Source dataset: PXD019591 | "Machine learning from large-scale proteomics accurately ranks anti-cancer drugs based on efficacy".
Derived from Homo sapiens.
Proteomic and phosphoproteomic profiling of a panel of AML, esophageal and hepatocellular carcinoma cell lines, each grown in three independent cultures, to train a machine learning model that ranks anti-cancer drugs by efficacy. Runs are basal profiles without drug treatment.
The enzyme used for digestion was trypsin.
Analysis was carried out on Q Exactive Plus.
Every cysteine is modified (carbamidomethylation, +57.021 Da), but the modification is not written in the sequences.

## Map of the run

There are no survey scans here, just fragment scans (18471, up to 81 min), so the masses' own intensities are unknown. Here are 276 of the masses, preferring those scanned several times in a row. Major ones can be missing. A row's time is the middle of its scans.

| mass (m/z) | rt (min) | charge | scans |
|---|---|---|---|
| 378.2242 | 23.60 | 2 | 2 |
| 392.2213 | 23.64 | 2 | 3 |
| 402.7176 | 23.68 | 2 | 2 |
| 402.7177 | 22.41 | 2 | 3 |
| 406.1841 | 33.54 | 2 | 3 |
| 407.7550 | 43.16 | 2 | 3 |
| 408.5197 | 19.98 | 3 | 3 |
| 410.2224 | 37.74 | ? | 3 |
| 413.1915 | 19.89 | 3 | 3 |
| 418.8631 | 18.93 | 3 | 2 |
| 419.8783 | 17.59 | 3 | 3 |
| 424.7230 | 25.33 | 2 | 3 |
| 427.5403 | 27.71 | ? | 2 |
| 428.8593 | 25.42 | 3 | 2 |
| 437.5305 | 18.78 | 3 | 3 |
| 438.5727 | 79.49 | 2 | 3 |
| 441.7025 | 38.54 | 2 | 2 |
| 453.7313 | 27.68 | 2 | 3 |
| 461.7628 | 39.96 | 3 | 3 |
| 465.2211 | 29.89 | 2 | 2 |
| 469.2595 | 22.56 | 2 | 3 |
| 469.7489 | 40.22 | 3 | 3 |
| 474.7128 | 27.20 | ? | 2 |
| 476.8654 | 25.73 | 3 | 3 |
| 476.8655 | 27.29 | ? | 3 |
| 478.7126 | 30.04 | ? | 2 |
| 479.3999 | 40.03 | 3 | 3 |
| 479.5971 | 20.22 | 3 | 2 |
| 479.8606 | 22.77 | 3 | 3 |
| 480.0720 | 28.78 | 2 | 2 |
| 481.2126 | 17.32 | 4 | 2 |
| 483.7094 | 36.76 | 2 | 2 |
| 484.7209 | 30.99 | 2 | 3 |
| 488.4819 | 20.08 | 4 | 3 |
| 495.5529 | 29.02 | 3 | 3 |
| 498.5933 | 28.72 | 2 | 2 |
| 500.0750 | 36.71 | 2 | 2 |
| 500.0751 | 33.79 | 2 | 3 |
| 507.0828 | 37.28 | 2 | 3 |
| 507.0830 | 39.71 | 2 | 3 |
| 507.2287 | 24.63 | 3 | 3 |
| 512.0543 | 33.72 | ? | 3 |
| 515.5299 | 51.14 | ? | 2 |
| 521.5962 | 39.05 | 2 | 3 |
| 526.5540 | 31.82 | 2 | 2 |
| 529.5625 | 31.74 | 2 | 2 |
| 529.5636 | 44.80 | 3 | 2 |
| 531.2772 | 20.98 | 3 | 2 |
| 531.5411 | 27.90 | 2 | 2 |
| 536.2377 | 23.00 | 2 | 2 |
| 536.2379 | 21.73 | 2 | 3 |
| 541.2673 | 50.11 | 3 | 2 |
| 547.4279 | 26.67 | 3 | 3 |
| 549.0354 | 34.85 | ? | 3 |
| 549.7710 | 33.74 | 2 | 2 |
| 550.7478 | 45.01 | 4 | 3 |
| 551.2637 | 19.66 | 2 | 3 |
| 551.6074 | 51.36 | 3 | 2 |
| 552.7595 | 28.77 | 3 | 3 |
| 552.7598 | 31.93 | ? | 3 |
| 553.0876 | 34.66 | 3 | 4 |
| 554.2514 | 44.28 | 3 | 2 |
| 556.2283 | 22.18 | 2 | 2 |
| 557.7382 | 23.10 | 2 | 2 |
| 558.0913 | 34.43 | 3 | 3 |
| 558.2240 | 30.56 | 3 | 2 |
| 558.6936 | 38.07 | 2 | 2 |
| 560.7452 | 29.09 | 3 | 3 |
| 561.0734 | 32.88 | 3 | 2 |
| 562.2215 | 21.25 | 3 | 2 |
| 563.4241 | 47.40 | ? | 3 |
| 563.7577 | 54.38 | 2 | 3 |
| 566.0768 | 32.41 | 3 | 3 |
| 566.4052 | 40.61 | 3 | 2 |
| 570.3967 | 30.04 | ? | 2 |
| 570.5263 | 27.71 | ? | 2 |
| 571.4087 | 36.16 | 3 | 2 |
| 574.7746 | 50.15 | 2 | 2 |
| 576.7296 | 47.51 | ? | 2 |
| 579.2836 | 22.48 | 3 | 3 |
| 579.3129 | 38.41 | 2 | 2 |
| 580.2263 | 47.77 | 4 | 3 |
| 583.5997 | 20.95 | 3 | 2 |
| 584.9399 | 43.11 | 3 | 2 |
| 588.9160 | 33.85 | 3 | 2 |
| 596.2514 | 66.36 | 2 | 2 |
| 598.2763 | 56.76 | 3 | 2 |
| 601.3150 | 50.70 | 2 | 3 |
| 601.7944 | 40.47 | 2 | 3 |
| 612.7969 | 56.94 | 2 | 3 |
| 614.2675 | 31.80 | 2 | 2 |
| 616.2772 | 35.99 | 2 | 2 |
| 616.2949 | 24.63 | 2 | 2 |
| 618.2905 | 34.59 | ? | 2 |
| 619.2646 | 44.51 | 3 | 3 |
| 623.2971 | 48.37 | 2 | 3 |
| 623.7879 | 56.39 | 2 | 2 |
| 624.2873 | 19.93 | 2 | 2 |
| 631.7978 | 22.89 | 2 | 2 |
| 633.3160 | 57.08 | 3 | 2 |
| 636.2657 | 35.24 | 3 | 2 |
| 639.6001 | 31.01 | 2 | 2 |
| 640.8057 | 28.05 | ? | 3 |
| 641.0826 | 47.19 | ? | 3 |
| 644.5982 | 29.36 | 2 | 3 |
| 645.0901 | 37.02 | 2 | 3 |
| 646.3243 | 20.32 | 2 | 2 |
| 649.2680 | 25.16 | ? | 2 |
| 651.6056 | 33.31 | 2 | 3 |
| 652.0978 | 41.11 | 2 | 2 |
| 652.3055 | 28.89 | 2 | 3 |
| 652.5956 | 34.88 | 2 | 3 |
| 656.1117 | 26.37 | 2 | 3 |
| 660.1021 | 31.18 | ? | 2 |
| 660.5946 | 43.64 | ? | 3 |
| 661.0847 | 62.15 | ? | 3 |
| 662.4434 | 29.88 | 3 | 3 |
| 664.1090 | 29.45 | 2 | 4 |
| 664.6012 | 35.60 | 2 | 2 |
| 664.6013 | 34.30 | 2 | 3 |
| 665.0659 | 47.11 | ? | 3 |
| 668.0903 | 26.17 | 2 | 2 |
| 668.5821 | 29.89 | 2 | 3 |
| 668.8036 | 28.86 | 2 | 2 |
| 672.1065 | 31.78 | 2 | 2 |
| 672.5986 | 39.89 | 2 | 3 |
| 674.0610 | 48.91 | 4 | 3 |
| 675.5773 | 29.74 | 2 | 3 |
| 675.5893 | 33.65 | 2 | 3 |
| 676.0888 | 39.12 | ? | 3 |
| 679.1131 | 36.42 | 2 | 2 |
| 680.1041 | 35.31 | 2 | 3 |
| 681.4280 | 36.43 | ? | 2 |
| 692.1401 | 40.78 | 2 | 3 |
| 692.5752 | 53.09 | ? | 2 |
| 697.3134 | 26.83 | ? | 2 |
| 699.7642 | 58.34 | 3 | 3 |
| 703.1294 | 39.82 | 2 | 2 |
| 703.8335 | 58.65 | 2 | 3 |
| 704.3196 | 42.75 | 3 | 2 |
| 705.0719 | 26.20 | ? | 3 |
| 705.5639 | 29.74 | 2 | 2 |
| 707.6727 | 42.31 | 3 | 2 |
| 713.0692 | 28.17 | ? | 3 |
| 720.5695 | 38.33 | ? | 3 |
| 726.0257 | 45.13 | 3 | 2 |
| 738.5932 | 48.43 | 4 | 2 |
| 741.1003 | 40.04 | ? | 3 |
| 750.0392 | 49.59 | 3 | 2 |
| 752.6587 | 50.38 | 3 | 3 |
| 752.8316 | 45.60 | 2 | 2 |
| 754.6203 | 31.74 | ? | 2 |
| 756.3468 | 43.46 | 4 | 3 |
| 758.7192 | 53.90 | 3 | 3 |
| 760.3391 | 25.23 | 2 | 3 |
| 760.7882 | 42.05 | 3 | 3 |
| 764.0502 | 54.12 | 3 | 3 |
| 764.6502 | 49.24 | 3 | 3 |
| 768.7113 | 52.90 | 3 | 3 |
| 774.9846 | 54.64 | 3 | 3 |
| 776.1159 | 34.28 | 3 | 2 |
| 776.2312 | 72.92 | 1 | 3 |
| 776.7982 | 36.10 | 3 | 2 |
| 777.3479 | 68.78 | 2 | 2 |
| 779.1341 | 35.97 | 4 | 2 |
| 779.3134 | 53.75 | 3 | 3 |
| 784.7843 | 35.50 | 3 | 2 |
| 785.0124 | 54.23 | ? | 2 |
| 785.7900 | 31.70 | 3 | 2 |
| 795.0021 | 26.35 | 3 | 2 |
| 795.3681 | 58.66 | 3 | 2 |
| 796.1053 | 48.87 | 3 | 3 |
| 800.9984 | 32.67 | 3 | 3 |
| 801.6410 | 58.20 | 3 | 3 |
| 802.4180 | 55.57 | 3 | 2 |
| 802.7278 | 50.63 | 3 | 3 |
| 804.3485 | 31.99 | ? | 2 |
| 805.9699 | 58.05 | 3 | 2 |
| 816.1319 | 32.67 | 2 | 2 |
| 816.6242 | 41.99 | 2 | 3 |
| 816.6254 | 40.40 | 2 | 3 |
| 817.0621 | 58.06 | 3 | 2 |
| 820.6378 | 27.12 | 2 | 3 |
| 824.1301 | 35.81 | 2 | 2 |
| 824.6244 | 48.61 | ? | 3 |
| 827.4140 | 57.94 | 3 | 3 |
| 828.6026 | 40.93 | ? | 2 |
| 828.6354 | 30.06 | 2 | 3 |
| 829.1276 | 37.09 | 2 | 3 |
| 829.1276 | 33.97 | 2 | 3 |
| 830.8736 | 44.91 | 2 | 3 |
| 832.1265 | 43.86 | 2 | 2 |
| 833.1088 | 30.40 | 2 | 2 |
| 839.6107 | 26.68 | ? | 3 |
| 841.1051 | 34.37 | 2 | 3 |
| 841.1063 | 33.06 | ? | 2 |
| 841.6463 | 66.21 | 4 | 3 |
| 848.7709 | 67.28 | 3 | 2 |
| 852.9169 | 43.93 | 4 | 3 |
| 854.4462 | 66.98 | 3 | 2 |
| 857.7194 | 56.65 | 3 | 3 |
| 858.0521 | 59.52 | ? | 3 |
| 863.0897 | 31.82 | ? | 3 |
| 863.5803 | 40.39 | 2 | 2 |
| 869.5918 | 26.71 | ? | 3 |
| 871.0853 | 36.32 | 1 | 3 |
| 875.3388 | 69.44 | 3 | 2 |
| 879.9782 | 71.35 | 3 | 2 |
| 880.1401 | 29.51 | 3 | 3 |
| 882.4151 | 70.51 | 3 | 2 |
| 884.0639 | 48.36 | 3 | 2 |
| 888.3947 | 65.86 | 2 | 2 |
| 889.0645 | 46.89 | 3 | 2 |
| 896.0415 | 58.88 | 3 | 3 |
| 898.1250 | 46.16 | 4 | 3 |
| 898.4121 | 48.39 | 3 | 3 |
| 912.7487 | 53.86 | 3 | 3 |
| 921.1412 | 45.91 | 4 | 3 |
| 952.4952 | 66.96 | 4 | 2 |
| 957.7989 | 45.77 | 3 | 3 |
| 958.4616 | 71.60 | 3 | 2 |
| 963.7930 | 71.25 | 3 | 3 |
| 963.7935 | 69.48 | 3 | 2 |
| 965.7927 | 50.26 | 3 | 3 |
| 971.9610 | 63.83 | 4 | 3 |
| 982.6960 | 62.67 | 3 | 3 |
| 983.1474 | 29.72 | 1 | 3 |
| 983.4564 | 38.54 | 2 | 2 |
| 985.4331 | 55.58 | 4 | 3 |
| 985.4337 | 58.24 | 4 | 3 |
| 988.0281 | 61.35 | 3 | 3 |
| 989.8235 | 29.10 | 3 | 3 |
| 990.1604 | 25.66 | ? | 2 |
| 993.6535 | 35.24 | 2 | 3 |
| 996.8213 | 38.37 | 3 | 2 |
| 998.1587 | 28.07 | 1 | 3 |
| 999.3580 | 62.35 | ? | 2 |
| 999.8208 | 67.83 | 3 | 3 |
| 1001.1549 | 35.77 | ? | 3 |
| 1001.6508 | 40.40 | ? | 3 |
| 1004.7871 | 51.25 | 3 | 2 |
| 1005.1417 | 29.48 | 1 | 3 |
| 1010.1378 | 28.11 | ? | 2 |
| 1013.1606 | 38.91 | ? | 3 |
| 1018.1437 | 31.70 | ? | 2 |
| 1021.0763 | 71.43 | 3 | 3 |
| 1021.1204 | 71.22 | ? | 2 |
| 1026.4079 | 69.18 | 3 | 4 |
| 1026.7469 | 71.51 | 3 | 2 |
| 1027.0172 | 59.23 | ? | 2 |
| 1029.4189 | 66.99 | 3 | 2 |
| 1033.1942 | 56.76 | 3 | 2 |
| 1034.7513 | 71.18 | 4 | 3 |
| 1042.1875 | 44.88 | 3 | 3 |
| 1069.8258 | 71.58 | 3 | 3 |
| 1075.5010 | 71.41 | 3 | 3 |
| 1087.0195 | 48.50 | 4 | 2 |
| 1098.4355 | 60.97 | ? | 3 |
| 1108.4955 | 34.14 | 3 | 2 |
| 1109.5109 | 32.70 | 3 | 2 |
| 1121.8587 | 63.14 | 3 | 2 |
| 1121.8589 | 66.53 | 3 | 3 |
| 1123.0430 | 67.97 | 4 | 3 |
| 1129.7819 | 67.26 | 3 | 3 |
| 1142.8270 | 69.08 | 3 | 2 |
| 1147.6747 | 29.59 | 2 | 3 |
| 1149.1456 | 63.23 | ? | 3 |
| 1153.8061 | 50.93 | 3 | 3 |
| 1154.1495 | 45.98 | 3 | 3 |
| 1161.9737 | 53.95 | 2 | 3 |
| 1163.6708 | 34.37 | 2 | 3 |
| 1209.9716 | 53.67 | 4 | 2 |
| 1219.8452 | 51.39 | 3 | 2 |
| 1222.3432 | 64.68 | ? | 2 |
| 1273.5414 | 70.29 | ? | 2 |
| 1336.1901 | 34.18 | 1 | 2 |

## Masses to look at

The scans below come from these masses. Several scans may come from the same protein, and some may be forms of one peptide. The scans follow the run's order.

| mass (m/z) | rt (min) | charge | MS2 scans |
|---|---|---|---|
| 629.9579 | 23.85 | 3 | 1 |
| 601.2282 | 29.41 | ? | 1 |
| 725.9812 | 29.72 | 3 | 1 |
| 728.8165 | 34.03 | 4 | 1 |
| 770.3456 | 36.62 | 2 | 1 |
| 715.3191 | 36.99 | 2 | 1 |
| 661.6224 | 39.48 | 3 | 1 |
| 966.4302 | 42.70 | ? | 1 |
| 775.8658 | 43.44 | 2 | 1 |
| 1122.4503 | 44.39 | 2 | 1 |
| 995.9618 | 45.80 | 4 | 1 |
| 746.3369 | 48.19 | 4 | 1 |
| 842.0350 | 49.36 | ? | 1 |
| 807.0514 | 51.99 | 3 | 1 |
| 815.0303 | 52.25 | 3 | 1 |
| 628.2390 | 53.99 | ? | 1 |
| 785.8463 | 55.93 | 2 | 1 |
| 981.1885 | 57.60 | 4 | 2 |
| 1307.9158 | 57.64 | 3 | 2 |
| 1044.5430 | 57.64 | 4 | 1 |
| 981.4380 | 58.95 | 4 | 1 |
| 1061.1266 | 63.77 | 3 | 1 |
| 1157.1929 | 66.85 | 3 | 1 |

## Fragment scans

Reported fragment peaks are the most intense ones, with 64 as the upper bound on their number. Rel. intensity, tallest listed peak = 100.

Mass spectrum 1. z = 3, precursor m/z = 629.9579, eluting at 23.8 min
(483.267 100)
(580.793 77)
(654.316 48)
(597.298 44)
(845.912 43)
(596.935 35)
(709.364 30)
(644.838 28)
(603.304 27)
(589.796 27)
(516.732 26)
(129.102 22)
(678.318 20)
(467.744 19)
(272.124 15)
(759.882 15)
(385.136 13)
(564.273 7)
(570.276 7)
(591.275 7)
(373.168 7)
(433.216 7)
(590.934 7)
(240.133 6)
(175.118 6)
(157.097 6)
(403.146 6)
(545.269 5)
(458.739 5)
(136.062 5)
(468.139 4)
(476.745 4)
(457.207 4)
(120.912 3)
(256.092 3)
Top hit: VGDTEKPEPERS[Phospho]PPNR, 99%
From: Splicing factor C9orf78 (C9orf78, Q9NZ63)
What each peak is: a2 129.102, b2 157.097, y1 175.118, b3 272.124, b4 373.168, internal-GDTE 403.146, y8-98^2+ 467.744, y4 483.267, y8^2+ 516.732, y10-98^2+ 580.793, y15^3+ 596.935, parent-98^3+ 597.298, y11-98^2+ 644.838, b12-98^2+ 654.316, y13-98^2+ 759.882, y15-98^2+ 845.912

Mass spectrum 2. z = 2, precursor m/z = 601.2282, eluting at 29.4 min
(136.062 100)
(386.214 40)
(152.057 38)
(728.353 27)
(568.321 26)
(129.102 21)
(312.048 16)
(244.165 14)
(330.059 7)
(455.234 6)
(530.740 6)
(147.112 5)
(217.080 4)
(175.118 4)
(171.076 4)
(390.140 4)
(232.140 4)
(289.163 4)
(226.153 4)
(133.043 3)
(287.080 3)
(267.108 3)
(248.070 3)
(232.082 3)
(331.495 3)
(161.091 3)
Top hit: AGSCCLS[Phospho]PGGR, 99%
From: Myocardin-related transcription factor A (MRTFA, Q969V6)
What each peak is: C(cam) immonium 133.043, y1 175.118, y2 232.140, y3 289.163, y4 386.214, y5-98 455.234, y6-98 568.321, y7-98 728.353

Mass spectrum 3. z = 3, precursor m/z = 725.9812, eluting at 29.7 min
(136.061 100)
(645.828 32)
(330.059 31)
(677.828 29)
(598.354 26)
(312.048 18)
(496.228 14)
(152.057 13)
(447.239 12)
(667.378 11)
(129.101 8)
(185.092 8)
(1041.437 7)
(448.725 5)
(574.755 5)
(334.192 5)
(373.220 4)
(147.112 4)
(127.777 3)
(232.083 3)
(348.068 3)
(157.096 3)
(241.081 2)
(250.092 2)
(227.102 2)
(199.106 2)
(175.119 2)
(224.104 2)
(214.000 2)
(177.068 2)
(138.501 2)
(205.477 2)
Top hit: unknown

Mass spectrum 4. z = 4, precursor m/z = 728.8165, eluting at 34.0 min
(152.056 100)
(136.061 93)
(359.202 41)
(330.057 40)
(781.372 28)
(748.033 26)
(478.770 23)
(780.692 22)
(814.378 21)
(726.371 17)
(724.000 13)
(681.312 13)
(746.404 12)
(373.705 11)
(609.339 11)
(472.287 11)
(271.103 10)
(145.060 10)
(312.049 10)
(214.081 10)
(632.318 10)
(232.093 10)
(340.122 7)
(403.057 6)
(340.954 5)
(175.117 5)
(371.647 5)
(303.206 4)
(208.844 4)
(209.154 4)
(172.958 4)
Top hit: SGSGSVGNGSSRYS[Phospho]PSQNS[Phospho]PIHHIPSR, 35% or SGSGSVGNGSSRYS[Phospho]PS[Phospho]QNSPIHHIPSR, 10% or SGSGSVGNGSS[Phospho]RYSPSQNS[Phospho]PIHHIPSR, 5% or SGSGSVGNGS[Phospho]SRYSPSQNS[Phospho]PIHHIPSR, 5% or something unlisted, 45%
From: Bcl-2-associated transcription factor 1 (BCLAF1, Q9NYF8), if the peptide is right
What each peak is for the leading candidate: b2 145.060, y1 175.117, b3-18 214.081, b3 232.093, b4-18 271.103, y3 359.202, y6^2+ 373.705, y4 472.287, y8^2+ 478.770, y5 609.339, y13-98^2+ 726.371, y6 746.404

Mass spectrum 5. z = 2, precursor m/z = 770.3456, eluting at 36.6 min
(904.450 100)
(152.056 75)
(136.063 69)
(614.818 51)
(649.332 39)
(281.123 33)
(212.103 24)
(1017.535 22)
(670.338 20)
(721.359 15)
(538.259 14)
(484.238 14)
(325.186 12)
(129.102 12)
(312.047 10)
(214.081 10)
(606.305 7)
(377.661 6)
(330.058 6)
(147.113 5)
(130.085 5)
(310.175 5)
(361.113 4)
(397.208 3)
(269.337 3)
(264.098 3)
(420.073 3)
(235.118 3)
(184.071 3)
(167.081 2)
Top hit: SGS[Phospho]PNLPHSVSSYK, 98%
From: RNA-binding protein 20 (RBM20, Q5T481)
What each peak is: y1-18 129.102, y1-17 130.085, y1 147.113, internal-PN 212.103, b3-98 214.081, internal-PH 235.118, y2 310.175, internal-PNL 325.186, y3 397.208, y4 484.238, b6-98 538.259, y11-17^2+ 606.305, y11^2+ 614.818, y12-98^2+ 649.332, y6 670.338, parent-98^2+ 721.359, y8 904.450, y9 1017.535

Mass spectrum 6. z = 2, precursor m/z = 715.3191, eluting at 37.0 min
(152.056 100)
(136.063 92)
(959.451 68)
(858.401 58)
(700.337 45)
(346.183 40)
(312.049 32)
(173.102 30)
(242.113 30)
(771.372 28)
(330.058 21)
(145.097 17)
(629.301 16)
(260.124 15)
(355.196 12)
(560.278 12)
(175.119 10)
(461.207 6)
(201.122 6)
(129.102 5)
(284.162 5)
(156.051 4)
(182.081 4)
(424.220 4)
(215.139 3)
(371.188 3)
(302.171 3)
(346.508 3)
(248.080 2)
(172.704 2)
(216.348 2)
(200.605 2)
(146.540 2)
Top hit: TASLTSAAS[Phospho]VDGNR, 99%
From: Protein NDRG2 (NDRG2, Q9UN36)
What each peak is: a2 145.097, y1 175.119, internal-SL 201.122, internal-LT 215.139, b3-18 242.113, b3 260.124, internal-SLT-18 284.162, internal-SLT 302.171, y3 346.183, b4-18 355.196, y4 461.207, y5 560.278, y6-98 629.301, y7-98 700.337, y8-98 771.372, y9-98 858.401, y10-98 959.451

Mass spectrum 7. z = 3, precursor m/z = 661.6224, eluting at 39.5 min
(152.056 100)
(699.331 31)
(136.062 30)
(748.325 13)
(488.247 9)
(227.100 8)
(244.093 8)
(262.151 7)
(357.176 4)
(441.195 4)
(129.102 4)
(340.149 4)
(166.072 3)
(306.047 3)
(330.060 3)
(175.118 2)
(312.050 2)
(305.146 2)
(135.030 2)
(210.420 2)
Top hit: QDIMPEVDKQSGS[Phospho]PESR, 70% or QDIMPEVDKQS[Phospho]GSPESR, 20%
From: Nuclear receptor coactivator 7 (NCOA7, Q8NI08)
What each peak is for the leading candidate: y1 175.118, b2 244.093, y2 262.151, b3-17 340.149, b3 357.176, internal-PEVD 441.195, y4 488.247, b13-98^2+ 699.331

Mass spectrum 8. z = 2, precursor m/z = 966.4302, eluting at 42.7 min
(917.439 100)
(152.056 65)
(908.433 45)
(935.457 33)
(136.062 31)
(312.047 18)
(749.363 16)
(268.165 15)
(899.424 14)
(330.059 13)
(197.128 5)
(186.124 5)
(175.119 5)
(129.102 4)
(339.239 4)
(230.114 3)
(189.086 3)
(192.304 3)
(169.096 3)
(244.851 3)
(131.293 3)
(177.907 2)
Top hit: KGSSGNAS[Phospho]EVSVACLTER, 25% or KGS[Phospho]SGNASEVSVACLTER, 20% or KGSS[Phospho]GNASEVSVACLTER, 15% or something unlisted, 40%
From: Cytospin-A (SPECC1L, Q69YQ0), if the peptide is right
What each peak is for the leading candidate: b2-17 169.096, y1 175.119, b2 186.124, y6 749.363, b10-98 899.424, parent-98^2+ 917.439, y8 935.457

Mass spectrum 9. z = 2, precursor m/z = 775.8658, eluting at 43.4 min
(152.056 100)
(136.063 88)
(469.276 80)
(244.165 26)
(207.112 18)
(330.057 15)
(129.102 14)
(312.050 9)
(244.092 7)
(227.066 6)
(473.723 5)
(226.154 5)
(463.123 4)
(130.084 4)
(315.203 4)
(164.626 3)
Top hit: AYQDQIS[Phospho]PVPGAPK, 60% or something unlisted, 40%
From: Myocardin-related transcription factor A (MRTFA, Q969V6), if the peptide is right
What each peak is: y1-18 129.102, y1-17 130.084, a2 207.112, y2-18 226.154, y2 244.165, y3 315.203, y5 469.276

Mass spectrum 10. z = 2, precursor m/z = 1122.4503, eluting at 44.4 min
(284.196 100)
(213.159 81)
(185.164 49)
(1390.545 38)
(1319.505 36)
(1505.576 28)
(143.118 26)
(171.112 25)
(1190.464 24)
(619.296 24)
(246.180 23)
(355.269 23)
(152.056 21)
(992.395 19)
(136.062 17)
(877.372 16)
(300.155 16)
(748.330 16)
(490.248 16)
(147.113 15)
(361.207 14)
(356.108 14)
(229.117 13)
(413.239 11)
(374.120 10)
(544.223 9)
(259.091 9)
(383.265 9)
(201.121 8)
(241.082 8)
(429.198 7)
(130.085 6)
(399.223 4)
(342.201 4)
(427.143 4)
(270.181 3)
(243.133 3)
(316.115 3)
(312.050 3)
Top hit: LVAVEEDAES[Phospho]EDEEEEDVK, 99%
From: Nucleophosmin (NPM1, P06748)
What each peak is: y1-17 130.085, internal-VA-28 143.118, y1 147.113, internal-VA 171.112, a2 185.164, internal-VE-28 201.121, b2 213.159, internal-VE 229.117, internal-EE-18 241.082, y2 246.180, internal-EE 259.091, internal-VAV 270.181, b3 284.196, internal-AVE 300.155, internal-EDA 316.115, a4 355.269, internal-EED-18 356.108, y3 361.207, internal-EED 374.120, b4 383.265, internal-VAVE 399.223, internal-AVEE 429.198, y4 490.248, y5 619.296, y6 748.330, y7 877.372, y8 992.395, y10-98 1190.464, y11-98 1319.505, y12-98 1390.545, y13-98 1505.576

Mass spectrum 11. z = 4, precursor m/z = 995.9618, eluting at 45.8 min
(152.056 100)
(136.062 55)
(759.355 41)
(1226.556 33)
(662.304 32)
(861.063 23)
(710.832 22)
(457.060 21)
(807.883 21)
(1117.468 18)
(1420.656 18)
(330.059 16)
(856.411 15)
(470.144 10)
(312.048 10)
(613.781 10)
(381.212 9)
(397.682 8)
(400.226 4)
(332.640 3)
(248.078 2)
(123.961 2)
Top hit: SEATAGRS[Phospho]PPTPTVTLGPDCPPPPPPPPPNNNNNNNSK, 40% or S[Phospho]EATAGRSPPTPTVTLGPDCPPPPPPPPPNNNNNNNSK, 5% or SEATAGRSPPT[Phospho]PTVTLGPDCPPPPPPPPPNNNNNNNSK, 5% or something unlisted, 50%
From: Isoform 4 of Retrotransposon-derived protein PEG10 (PEG10, Q86TG7-4), if the peptide is right
What each peak is for the leading candidate: y11^2+ 613.781, y12^2+ 662.304, y13^2+ 710.832, y14^2+ 759.355, y15^2+ 807.883, y16^2+ 856.411, b11-18 1117.468, y11 1226.556, y13 1420.656

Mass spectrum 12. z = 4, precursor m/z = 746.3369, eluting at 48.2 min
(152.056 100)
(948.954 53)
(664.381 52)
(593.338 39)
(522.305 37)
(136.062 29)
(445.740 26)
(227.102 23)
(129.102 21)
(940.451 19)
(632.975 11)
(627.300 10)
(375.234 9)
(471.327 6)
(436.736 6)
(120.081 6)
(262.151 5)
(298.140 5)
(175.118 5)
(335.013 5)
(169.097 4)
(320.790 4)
Top hit: KEKPELS[Phospho]EPS[Phospho]HLNGPSSDPEAAFLSR, 15% or KEKPELSEPS[Phospho]HLNGPS[Phospho]SDPEAAFLSR, 15% or KEKPELS[Phospho]EPSHLNGPS[Phospho]SDPEAAFLSR, 15% or KEKPELSEPSHLNGPS[Phospho]S[Phospho]DPEAAFLSR, 15% or something unlisted, 40%
From: Serine/threonine-protein kinase WNK1 (WNK1, Q9H4A3), if the peptide is right
What each peak is for the leading candidate: F immonium 120.081, y1 175.118, internal-PE 227.102, y2 262.151, b7^3+ 298.140, y3 375.234, y8-18^2+ 436.736, y8^2+ 445.740, y4 522.305, y5 593.338, y6 664.381

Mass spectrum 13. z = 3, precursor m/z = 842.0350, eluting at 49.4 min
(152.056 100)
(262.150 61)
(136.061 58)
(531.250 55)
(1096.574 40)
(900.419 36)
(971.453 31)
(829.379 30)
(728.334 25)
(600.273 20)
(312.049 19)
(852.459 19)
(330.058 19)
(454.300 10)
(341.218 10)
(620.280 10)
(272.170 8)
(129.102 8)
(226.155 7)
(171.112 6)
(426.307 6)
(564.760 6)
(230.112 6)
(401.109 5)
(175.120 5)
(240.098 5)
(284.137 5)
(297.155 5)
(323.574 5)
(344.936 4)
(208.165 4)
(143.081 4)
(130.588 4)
Top hit: LGLGLDDESNNQQAAATQS[Phospho]PGDSR, 90%
From: Histone acetyltransferase p300 (EP300, Q09472)
What each peak is: internal-AA 143.081, b2 171.112, y1 175.120, internal-TQ 230.112, y2 262.150, b4 341.218, a5 426.307, b5 454.300, y5 531.250, y6-98 600.273, y7-98 728.334, y8-98 829.379, b9 900.419, y10-98 971.453

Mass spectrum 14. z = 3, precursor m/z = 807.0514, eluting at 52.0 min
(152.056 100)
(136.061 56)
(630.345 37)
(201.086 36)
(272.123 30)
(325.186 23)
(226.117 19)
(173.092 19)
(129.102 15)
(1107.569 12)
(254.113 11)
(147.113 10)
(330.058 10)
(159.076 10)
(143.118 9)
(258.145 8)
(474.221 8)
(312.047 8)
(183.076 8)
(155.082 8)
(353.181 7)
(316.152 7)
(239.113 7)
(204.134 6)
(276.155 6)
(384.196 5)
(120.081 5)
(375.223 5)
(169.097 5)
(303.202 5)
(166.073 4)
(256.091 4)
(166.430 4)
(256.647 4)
Top hit: EAAVSASDILQESAIHS[Phospho]PGTVEK, 80% or EAAVSASDILQES[Phospho]AIHSPGTVEK, 5% or something unlisted, 15%
From: Protein CUSTOS (CUSTOS, Q96C57)
What each peak is for the leading candidate: y1-18 129.102, y1 147.113, a2 173.092, b2-18 183.076, b2 201.086, b3-18 254.113, y2-18 258.145, b3 272.123, y2 276.155, internal-SDI 316.152, b4-18 353.181, y3 375.223, y6 630.345, y11-98 1107.569

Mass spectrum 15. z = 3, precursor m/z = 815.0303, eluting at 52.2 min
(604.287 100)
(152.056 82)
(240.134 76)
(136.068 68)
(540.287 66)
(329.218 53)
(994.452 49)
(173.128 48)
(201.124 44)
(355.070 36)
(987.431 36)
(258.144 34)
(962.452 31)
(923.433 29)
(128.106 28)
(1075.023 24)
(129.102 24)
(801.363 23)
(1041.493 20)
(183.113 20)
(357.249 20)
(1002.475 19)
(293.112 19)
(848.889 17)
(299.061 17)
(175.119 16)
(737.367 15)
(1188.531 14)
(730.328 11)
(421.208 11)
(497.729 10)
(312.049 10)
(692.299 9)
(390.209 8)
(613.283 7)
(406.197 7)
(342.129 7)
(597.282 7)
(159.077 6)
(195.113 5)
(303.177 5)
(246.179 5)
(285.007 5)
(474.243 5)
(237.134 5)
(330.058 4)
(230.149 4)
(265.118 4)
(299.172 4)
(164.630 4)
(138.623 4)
Top hit: VTGVYELSLCHVADAGS[Phospho]PGM[Oxidation]QR, 90%
From: Kinesin-like protein KIF1A (KIF1A, Q12756)
What each peak is: a2 173.128, y1 175.119, b2-18 183.113, b2 201.124, a3 230.149, b3-18 240.134, b3 258.144, y2 303.177, internal-YEL 406.197, internal-TGVY 421.208, y5-64 540.287, y5 604.287, y13-98^2+ 692.299, y7-98 730.328, y8-98 801.363, y10-98 987.431

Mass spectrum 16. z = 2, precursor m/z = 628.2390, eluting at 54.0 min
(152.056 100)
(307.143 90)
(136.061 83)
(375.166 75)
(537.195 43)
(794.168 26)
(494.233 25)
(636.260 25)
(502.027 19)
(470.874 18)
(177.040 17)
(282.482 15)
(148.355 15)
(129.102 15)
Top hit: [Gln->pyro-Glu]-QPS[Phospho]PFVDDCK, 90%
From: RNA-binding protein 20 (RBM20, Q5T481)
What each peak is: y1-18 129.102, y2 307.143, b4-98 375.166, y4 537.195, y5 636.260

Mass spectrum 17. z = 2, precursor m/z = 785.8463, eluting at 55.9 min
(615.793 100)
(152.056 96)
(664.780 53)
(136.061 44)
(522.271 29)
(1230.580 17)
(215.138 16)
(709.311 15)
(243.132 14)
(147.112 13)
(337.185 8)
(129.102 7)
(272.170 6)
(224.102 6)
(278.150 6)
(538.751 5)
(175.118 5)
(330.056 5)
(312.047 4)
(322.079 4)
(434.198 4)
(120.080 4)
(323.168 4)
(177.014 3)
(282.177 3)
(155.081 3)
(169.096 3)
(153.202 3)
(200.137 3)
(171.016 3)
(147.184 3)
Top hit: IEPGS[Phospho]LNEEPFMK, 90%
From: Ribosomal protein S6 kinase delta-1 (RPS6KC1, Q96S38)
What each peak is: F immonium 120.080, y1-18 129.102, y1 147.112, internal-PG 155.081, a2 215.138, b2 243.132, y2 278.150, internal-PGS[Phospho] 322.079, y4 522.271, y9-98^2+ 538.751, y11-98^2+ 615.793, y11^2+ 664.780, y11-98 1230.580

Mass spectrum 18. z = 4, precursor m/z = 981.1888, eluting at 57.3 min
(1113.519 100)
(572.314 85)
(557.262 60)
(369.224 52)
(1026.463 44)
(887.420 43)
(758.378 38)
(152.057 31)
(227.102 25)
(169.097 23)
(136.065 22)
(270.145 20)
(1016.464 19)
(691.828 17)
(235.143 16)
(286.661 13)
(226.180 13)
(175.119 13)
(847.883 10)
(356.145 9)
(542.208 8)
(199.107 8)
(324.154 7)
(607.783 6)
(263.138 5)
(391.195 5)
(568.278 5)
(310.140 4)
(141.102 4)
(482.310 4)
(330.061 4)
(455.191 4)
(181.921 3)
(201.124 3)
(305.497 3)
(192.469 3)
Top hit: YVQPPEMIGPMRPEQFS[Phospho]DEVEPATPEEGEPATQR, 90%
From: G antigen 12G (GAGE12G, P0CL81) (or a close relative)
What each peak is: internal-PA-28 141.102, internal-PA 169.097, y1 175.119, internal-TP 199.107, internal-PE 227.102, a2 235.143, b2 263.138, internal-PAT 270.145, y5^2+ 286.661, internal-PPE 324.154, internal-PEE 356.145, b3 391.195, internal-PEEGE 542.208, y10^2+ 557.262, b5-17 568.278, y5 572.314, y11^2+ 607.783, y13^2+ 691.828, y7 758.378, y8 887.420, y9 1016.464, y27^3+ 1026.463, y10 1113.519

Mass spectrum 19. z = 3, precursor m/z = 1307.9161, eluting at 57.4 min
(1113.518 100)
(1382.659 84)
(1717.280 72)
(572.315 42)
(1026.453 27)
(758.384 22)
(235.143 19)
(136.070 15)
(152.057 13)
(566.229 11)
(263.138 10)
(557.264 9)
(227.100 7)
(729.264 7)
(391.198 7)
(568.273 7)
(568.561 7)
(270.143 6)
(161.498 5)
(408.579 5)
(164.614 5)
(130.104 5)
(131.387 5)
The same neutral mass as scan 18, in a different charge state and at about the same time. Recurring here: that scan's b2, b3, y5, y7, y10 and y10^2+.
Top hit: YVQPPEMIGPMRPEQFS[Phospho]DEVEPATPEEGEPATQR, 60% or something unlisted, 40%
From: G antigen 12G (GAGE12G, P0CL81) (or a close relative), if the peptide is right
What each peak is: a2 235.143, b2 263.138, internal-PAT 270.143, b3 391.198, y10^2+ 557.264, b5-17 568.273, y5 572.315, y7 758.384, y10 1113.518, y13 1382.659, y31-98^2+ 1717.280

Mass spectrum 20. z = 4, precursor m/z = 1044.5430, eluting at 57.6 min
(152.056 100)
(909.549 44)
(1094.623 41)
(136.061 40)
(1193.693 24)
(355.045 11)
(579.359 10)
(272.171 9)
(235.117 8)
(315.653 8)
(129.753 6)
Top hit: KPGT[Phospho]PLPPPATSPSSPRPLS[Phospho]PVPHVNNVVNAPLSINIPR, 10% or KPGT[Phospho]PLPPPATS[Phospho]PSSPRPLSPVPHVNNVVNAPLSINIPR, 10% or KPGT[Phospho]PLPPPATSPSS[Phospho]PRPLSPVPHVNNVVNAPLSINIPR, 10% or KPGTPLPPPATS[Phospho]PSSPRPLS[Phospho]PVPHVNNVVNAPLSINIPR, 5% or something unlisted, 65%
From: Serine/threonine-protein phosphatase 2A regulatory subunit B'' subunit alpha (PPP2R3A, Q06190), if the peptide is right
What each peak is for the leading candidate: y2 272.171, y8 909.549, y10 1094.623, y11 1193.693

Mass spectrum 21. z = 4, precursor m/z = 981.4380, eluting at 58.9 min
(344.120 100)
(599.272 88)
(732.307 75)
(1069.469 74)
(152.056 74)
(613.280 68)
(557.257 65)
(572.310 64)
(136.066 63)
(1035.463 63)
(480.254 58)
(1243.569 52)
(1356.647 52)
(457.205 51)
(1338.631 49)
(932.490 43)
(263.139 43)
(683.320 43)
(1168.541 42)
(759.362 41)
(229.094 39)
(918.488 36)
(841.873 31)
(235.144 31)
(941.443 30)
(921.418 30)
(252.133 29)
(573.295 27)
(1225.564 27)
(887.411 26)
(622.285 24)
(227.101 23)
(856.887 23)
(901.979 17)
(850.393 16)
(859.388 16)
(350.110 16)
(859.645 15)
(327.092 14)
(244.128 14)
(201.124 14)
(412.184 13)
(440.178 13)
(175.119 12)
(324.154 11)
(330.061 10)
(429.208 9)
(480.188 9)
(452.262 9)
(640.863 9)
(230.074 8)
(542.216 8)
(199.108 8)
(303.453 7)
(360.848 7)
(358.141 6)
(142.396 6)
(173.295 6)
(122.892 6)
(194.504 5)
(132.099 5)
Top hit: YVEPPEMIGPMRPEQFSDEVEPAT[Phospho]PEEGEPATQR, 45% or YVQPPEMIGPMRPEQFS[Phospho]DEVEPATPEEGEPATQR with an M+1 precursor, 5% or YVQPPEMIGPMRPEQFSDEVEPAT[Phospho]PEEGEPATQR with an M+1 precursor, 5% or something unlisted, 45%
From: G antigen 13 (GAGE13, Q4V321) (or a close relative), if the peptide is right
What each peak is for the leading candidate: y1 175.119, a2 235.144, b2 263.139, y10^2+ 557.257, y5 572.310, y8 887.411, b8-18 941.443

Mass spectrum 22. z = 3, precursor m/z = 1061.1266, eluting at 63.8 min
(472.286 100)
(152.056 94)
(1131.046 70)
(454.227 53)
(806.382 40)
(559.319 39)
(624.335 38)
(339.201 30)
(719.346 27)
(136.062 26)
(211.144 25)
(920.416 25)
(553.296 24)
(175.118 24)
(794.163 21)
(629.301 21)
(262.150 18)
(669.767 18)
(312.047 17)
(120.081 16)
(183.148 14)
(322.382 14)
Top hit: EIPIQDVAIQDFTCDDGNDDNSCSPLSR, 90%
From: Slit homolog 2 protein (SLIT2, O94813)
What each peak is: F immonium 120.081, y1 175.118, y2 262.150, internal-PIQ 339.201, internal-PIQD 454.227, y4 472.286, internal-PIQDV 553.296, y5 559.319, internal-PIQDVA 624.335, y6 719.346, y7 806.382, y8 920.416

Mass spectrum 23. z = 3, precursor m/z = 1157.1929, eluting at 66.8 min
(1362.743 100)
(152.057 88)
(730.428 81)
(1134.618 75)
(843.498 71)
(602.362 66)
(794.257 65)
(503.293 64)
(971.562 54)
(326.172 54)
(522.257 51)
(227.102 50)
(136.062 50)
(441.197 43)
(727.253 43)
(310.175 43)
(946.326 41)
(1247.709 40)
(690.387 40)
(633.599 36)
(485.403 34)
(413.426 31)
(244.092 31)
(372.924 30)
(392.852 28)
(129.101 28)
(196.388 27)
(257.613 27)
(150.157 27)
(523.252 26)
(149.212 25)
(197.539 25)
Top hit: KGSDDDGGDS[Phospho]PVQDIDTPEVDLYQLQVNTLR, 65% or KGS[Phospho]DDDGGDSPVQDIDTPEVDLYQLQVNTLR, 20% or KGSDDDGGDSPVQDIDT[Phospho]PEVDLYQLQVNTLR, 5%
From: Histone deacetylase complex subunit SAP30 (SAP30, O75446)
What each peak is for the leading candidate: internal-PEV 326.172, internal-PEVD 441.197, y4 503.293, y5 602.362, b14^2+ 727.253, y6 730.428, y7 843.498, y8 971.562, y9 1134.618, y10 1247.709, y11 1362.743

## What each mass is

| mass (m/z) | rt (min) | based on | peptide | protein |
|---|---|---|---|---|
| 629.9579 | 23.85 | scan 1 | VGDTEKPEPERS[Phospho]PPNR | C9orf78 |
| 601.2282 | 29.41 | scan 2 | AGSCCLS[Phospho]PGGR | MRTFA |
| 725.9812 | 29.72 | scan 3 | unassigned | - |
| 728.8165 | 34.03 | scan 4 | SGSGSVGNGSSRYS[Phospho]PSQNS[Phospho]PIHHIPSR (only a guess) | BCLAF1, if the peptide is right |
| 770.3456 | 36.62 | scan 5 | SGS[Phospho]PNLPHSVSSYK | RBM20 |
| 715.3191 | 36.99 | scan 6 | TASLTSAAS[Phospho]VDGNR | NDRG2 |
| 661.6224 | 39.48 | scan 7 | QDIMPEVDKQSGS[Phospho]PESR (site uncertain) | NCOA7 |
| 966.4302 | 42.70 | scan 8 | KGSSGNAS[Phospho]EVSVACLTER (only a guess) | SPECC1L, if the peptide is right |
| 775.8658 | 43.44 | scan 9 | AYQDQIS[Phospho]PVPGAPK (uncertain) | MRTFA, if the peptide is right |
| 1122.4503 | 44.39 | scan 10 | LVAVEEDAES[Phospho]EDEEEEDVK | NPM1 |
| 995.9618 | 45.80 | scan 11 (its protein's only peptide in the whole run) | SEATAGRS[Phospho]PPTPTVTLGPDCPPPPPPPPPNNNNNNNSK (only a guess) | PEG10, if the peptide is right (rests on one peptide) |
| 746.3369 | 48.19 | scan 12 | KEKPELS[Phospho]EPS[Phospho]HLNGPSSDPEAAFLSR (only a guess) | WNK1, if the peptide is right |
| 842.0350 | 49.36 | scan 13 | LGLGLDDESNNQQAAATQS[Phospho]PGDSR | EP300 |
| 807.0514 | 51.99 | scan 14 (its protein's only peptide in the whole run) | EAAVSASDILQESAIHS[Phospho]PGTVEK (site uncertain) | CUSTOS (rests on one peptide) |
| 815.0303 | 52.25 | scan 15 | VTGVYELSLCHVADAGS[Phospho]PGM[Oxidation]QR | KIF1A |
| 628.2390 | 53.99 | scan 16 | [Gln->pyro-Glu]-QPS[Phospho]PFVDDCK | RBM20 |
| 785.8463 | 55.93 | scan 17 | IEPGS[Phospho]LNEEPFMK | RPS6KC1 |
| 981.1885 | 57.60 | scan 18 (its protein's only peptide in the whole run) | YVQPPEMIGPMRPEQFS[Phospho]DEVEPATPEEGEPATQR | GAGE12G (or a close relative) (rests on one peptide) |
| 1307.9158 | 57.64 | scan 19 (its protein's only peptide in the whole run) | YVQPPEMIGPMRPEQFS[Phospho]DEVEPATPEEGEPATQR (uncertain) | GAGE12G (or a close relative), if the peptide is right (rests on one peptide) |
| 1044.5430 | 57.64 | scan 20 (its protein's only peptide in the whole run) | KPGT[Phospho]PLPPPATSPSSPRPLS[Phospho]PVPHVNNVVNAPLSINIPR (only a guess) | PPP2R3A, if the peptide is right (rests on one peptide) |
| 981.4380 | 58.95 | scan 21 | YVEPPEMIGPMRPEQFSDEVEPAT[Phospho]PEEGEPATQR (only a guess) | GAGE13 (or a close relative), if the peptide is right |
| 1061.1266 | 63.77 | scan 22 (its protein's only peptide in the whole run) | EIPIQDVAIQDFTCDDGNDDNSCSPLSR | SLIT2 (rests on one peptide) |
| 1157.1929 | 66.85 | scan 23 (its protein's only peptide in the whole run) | KGSDDDGGDS[Phospho]PVQDIDTPEVDLYQLQVNTLR (site uncertain) | SAP30 (rests on one peptide) |

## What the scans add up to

- Scans 5 and 16: 2 peptides of RNA-binding protein 20 (RBM20, Q5T481). These scans cover residues 740-753 and 1058-1067 of its 1227 residues.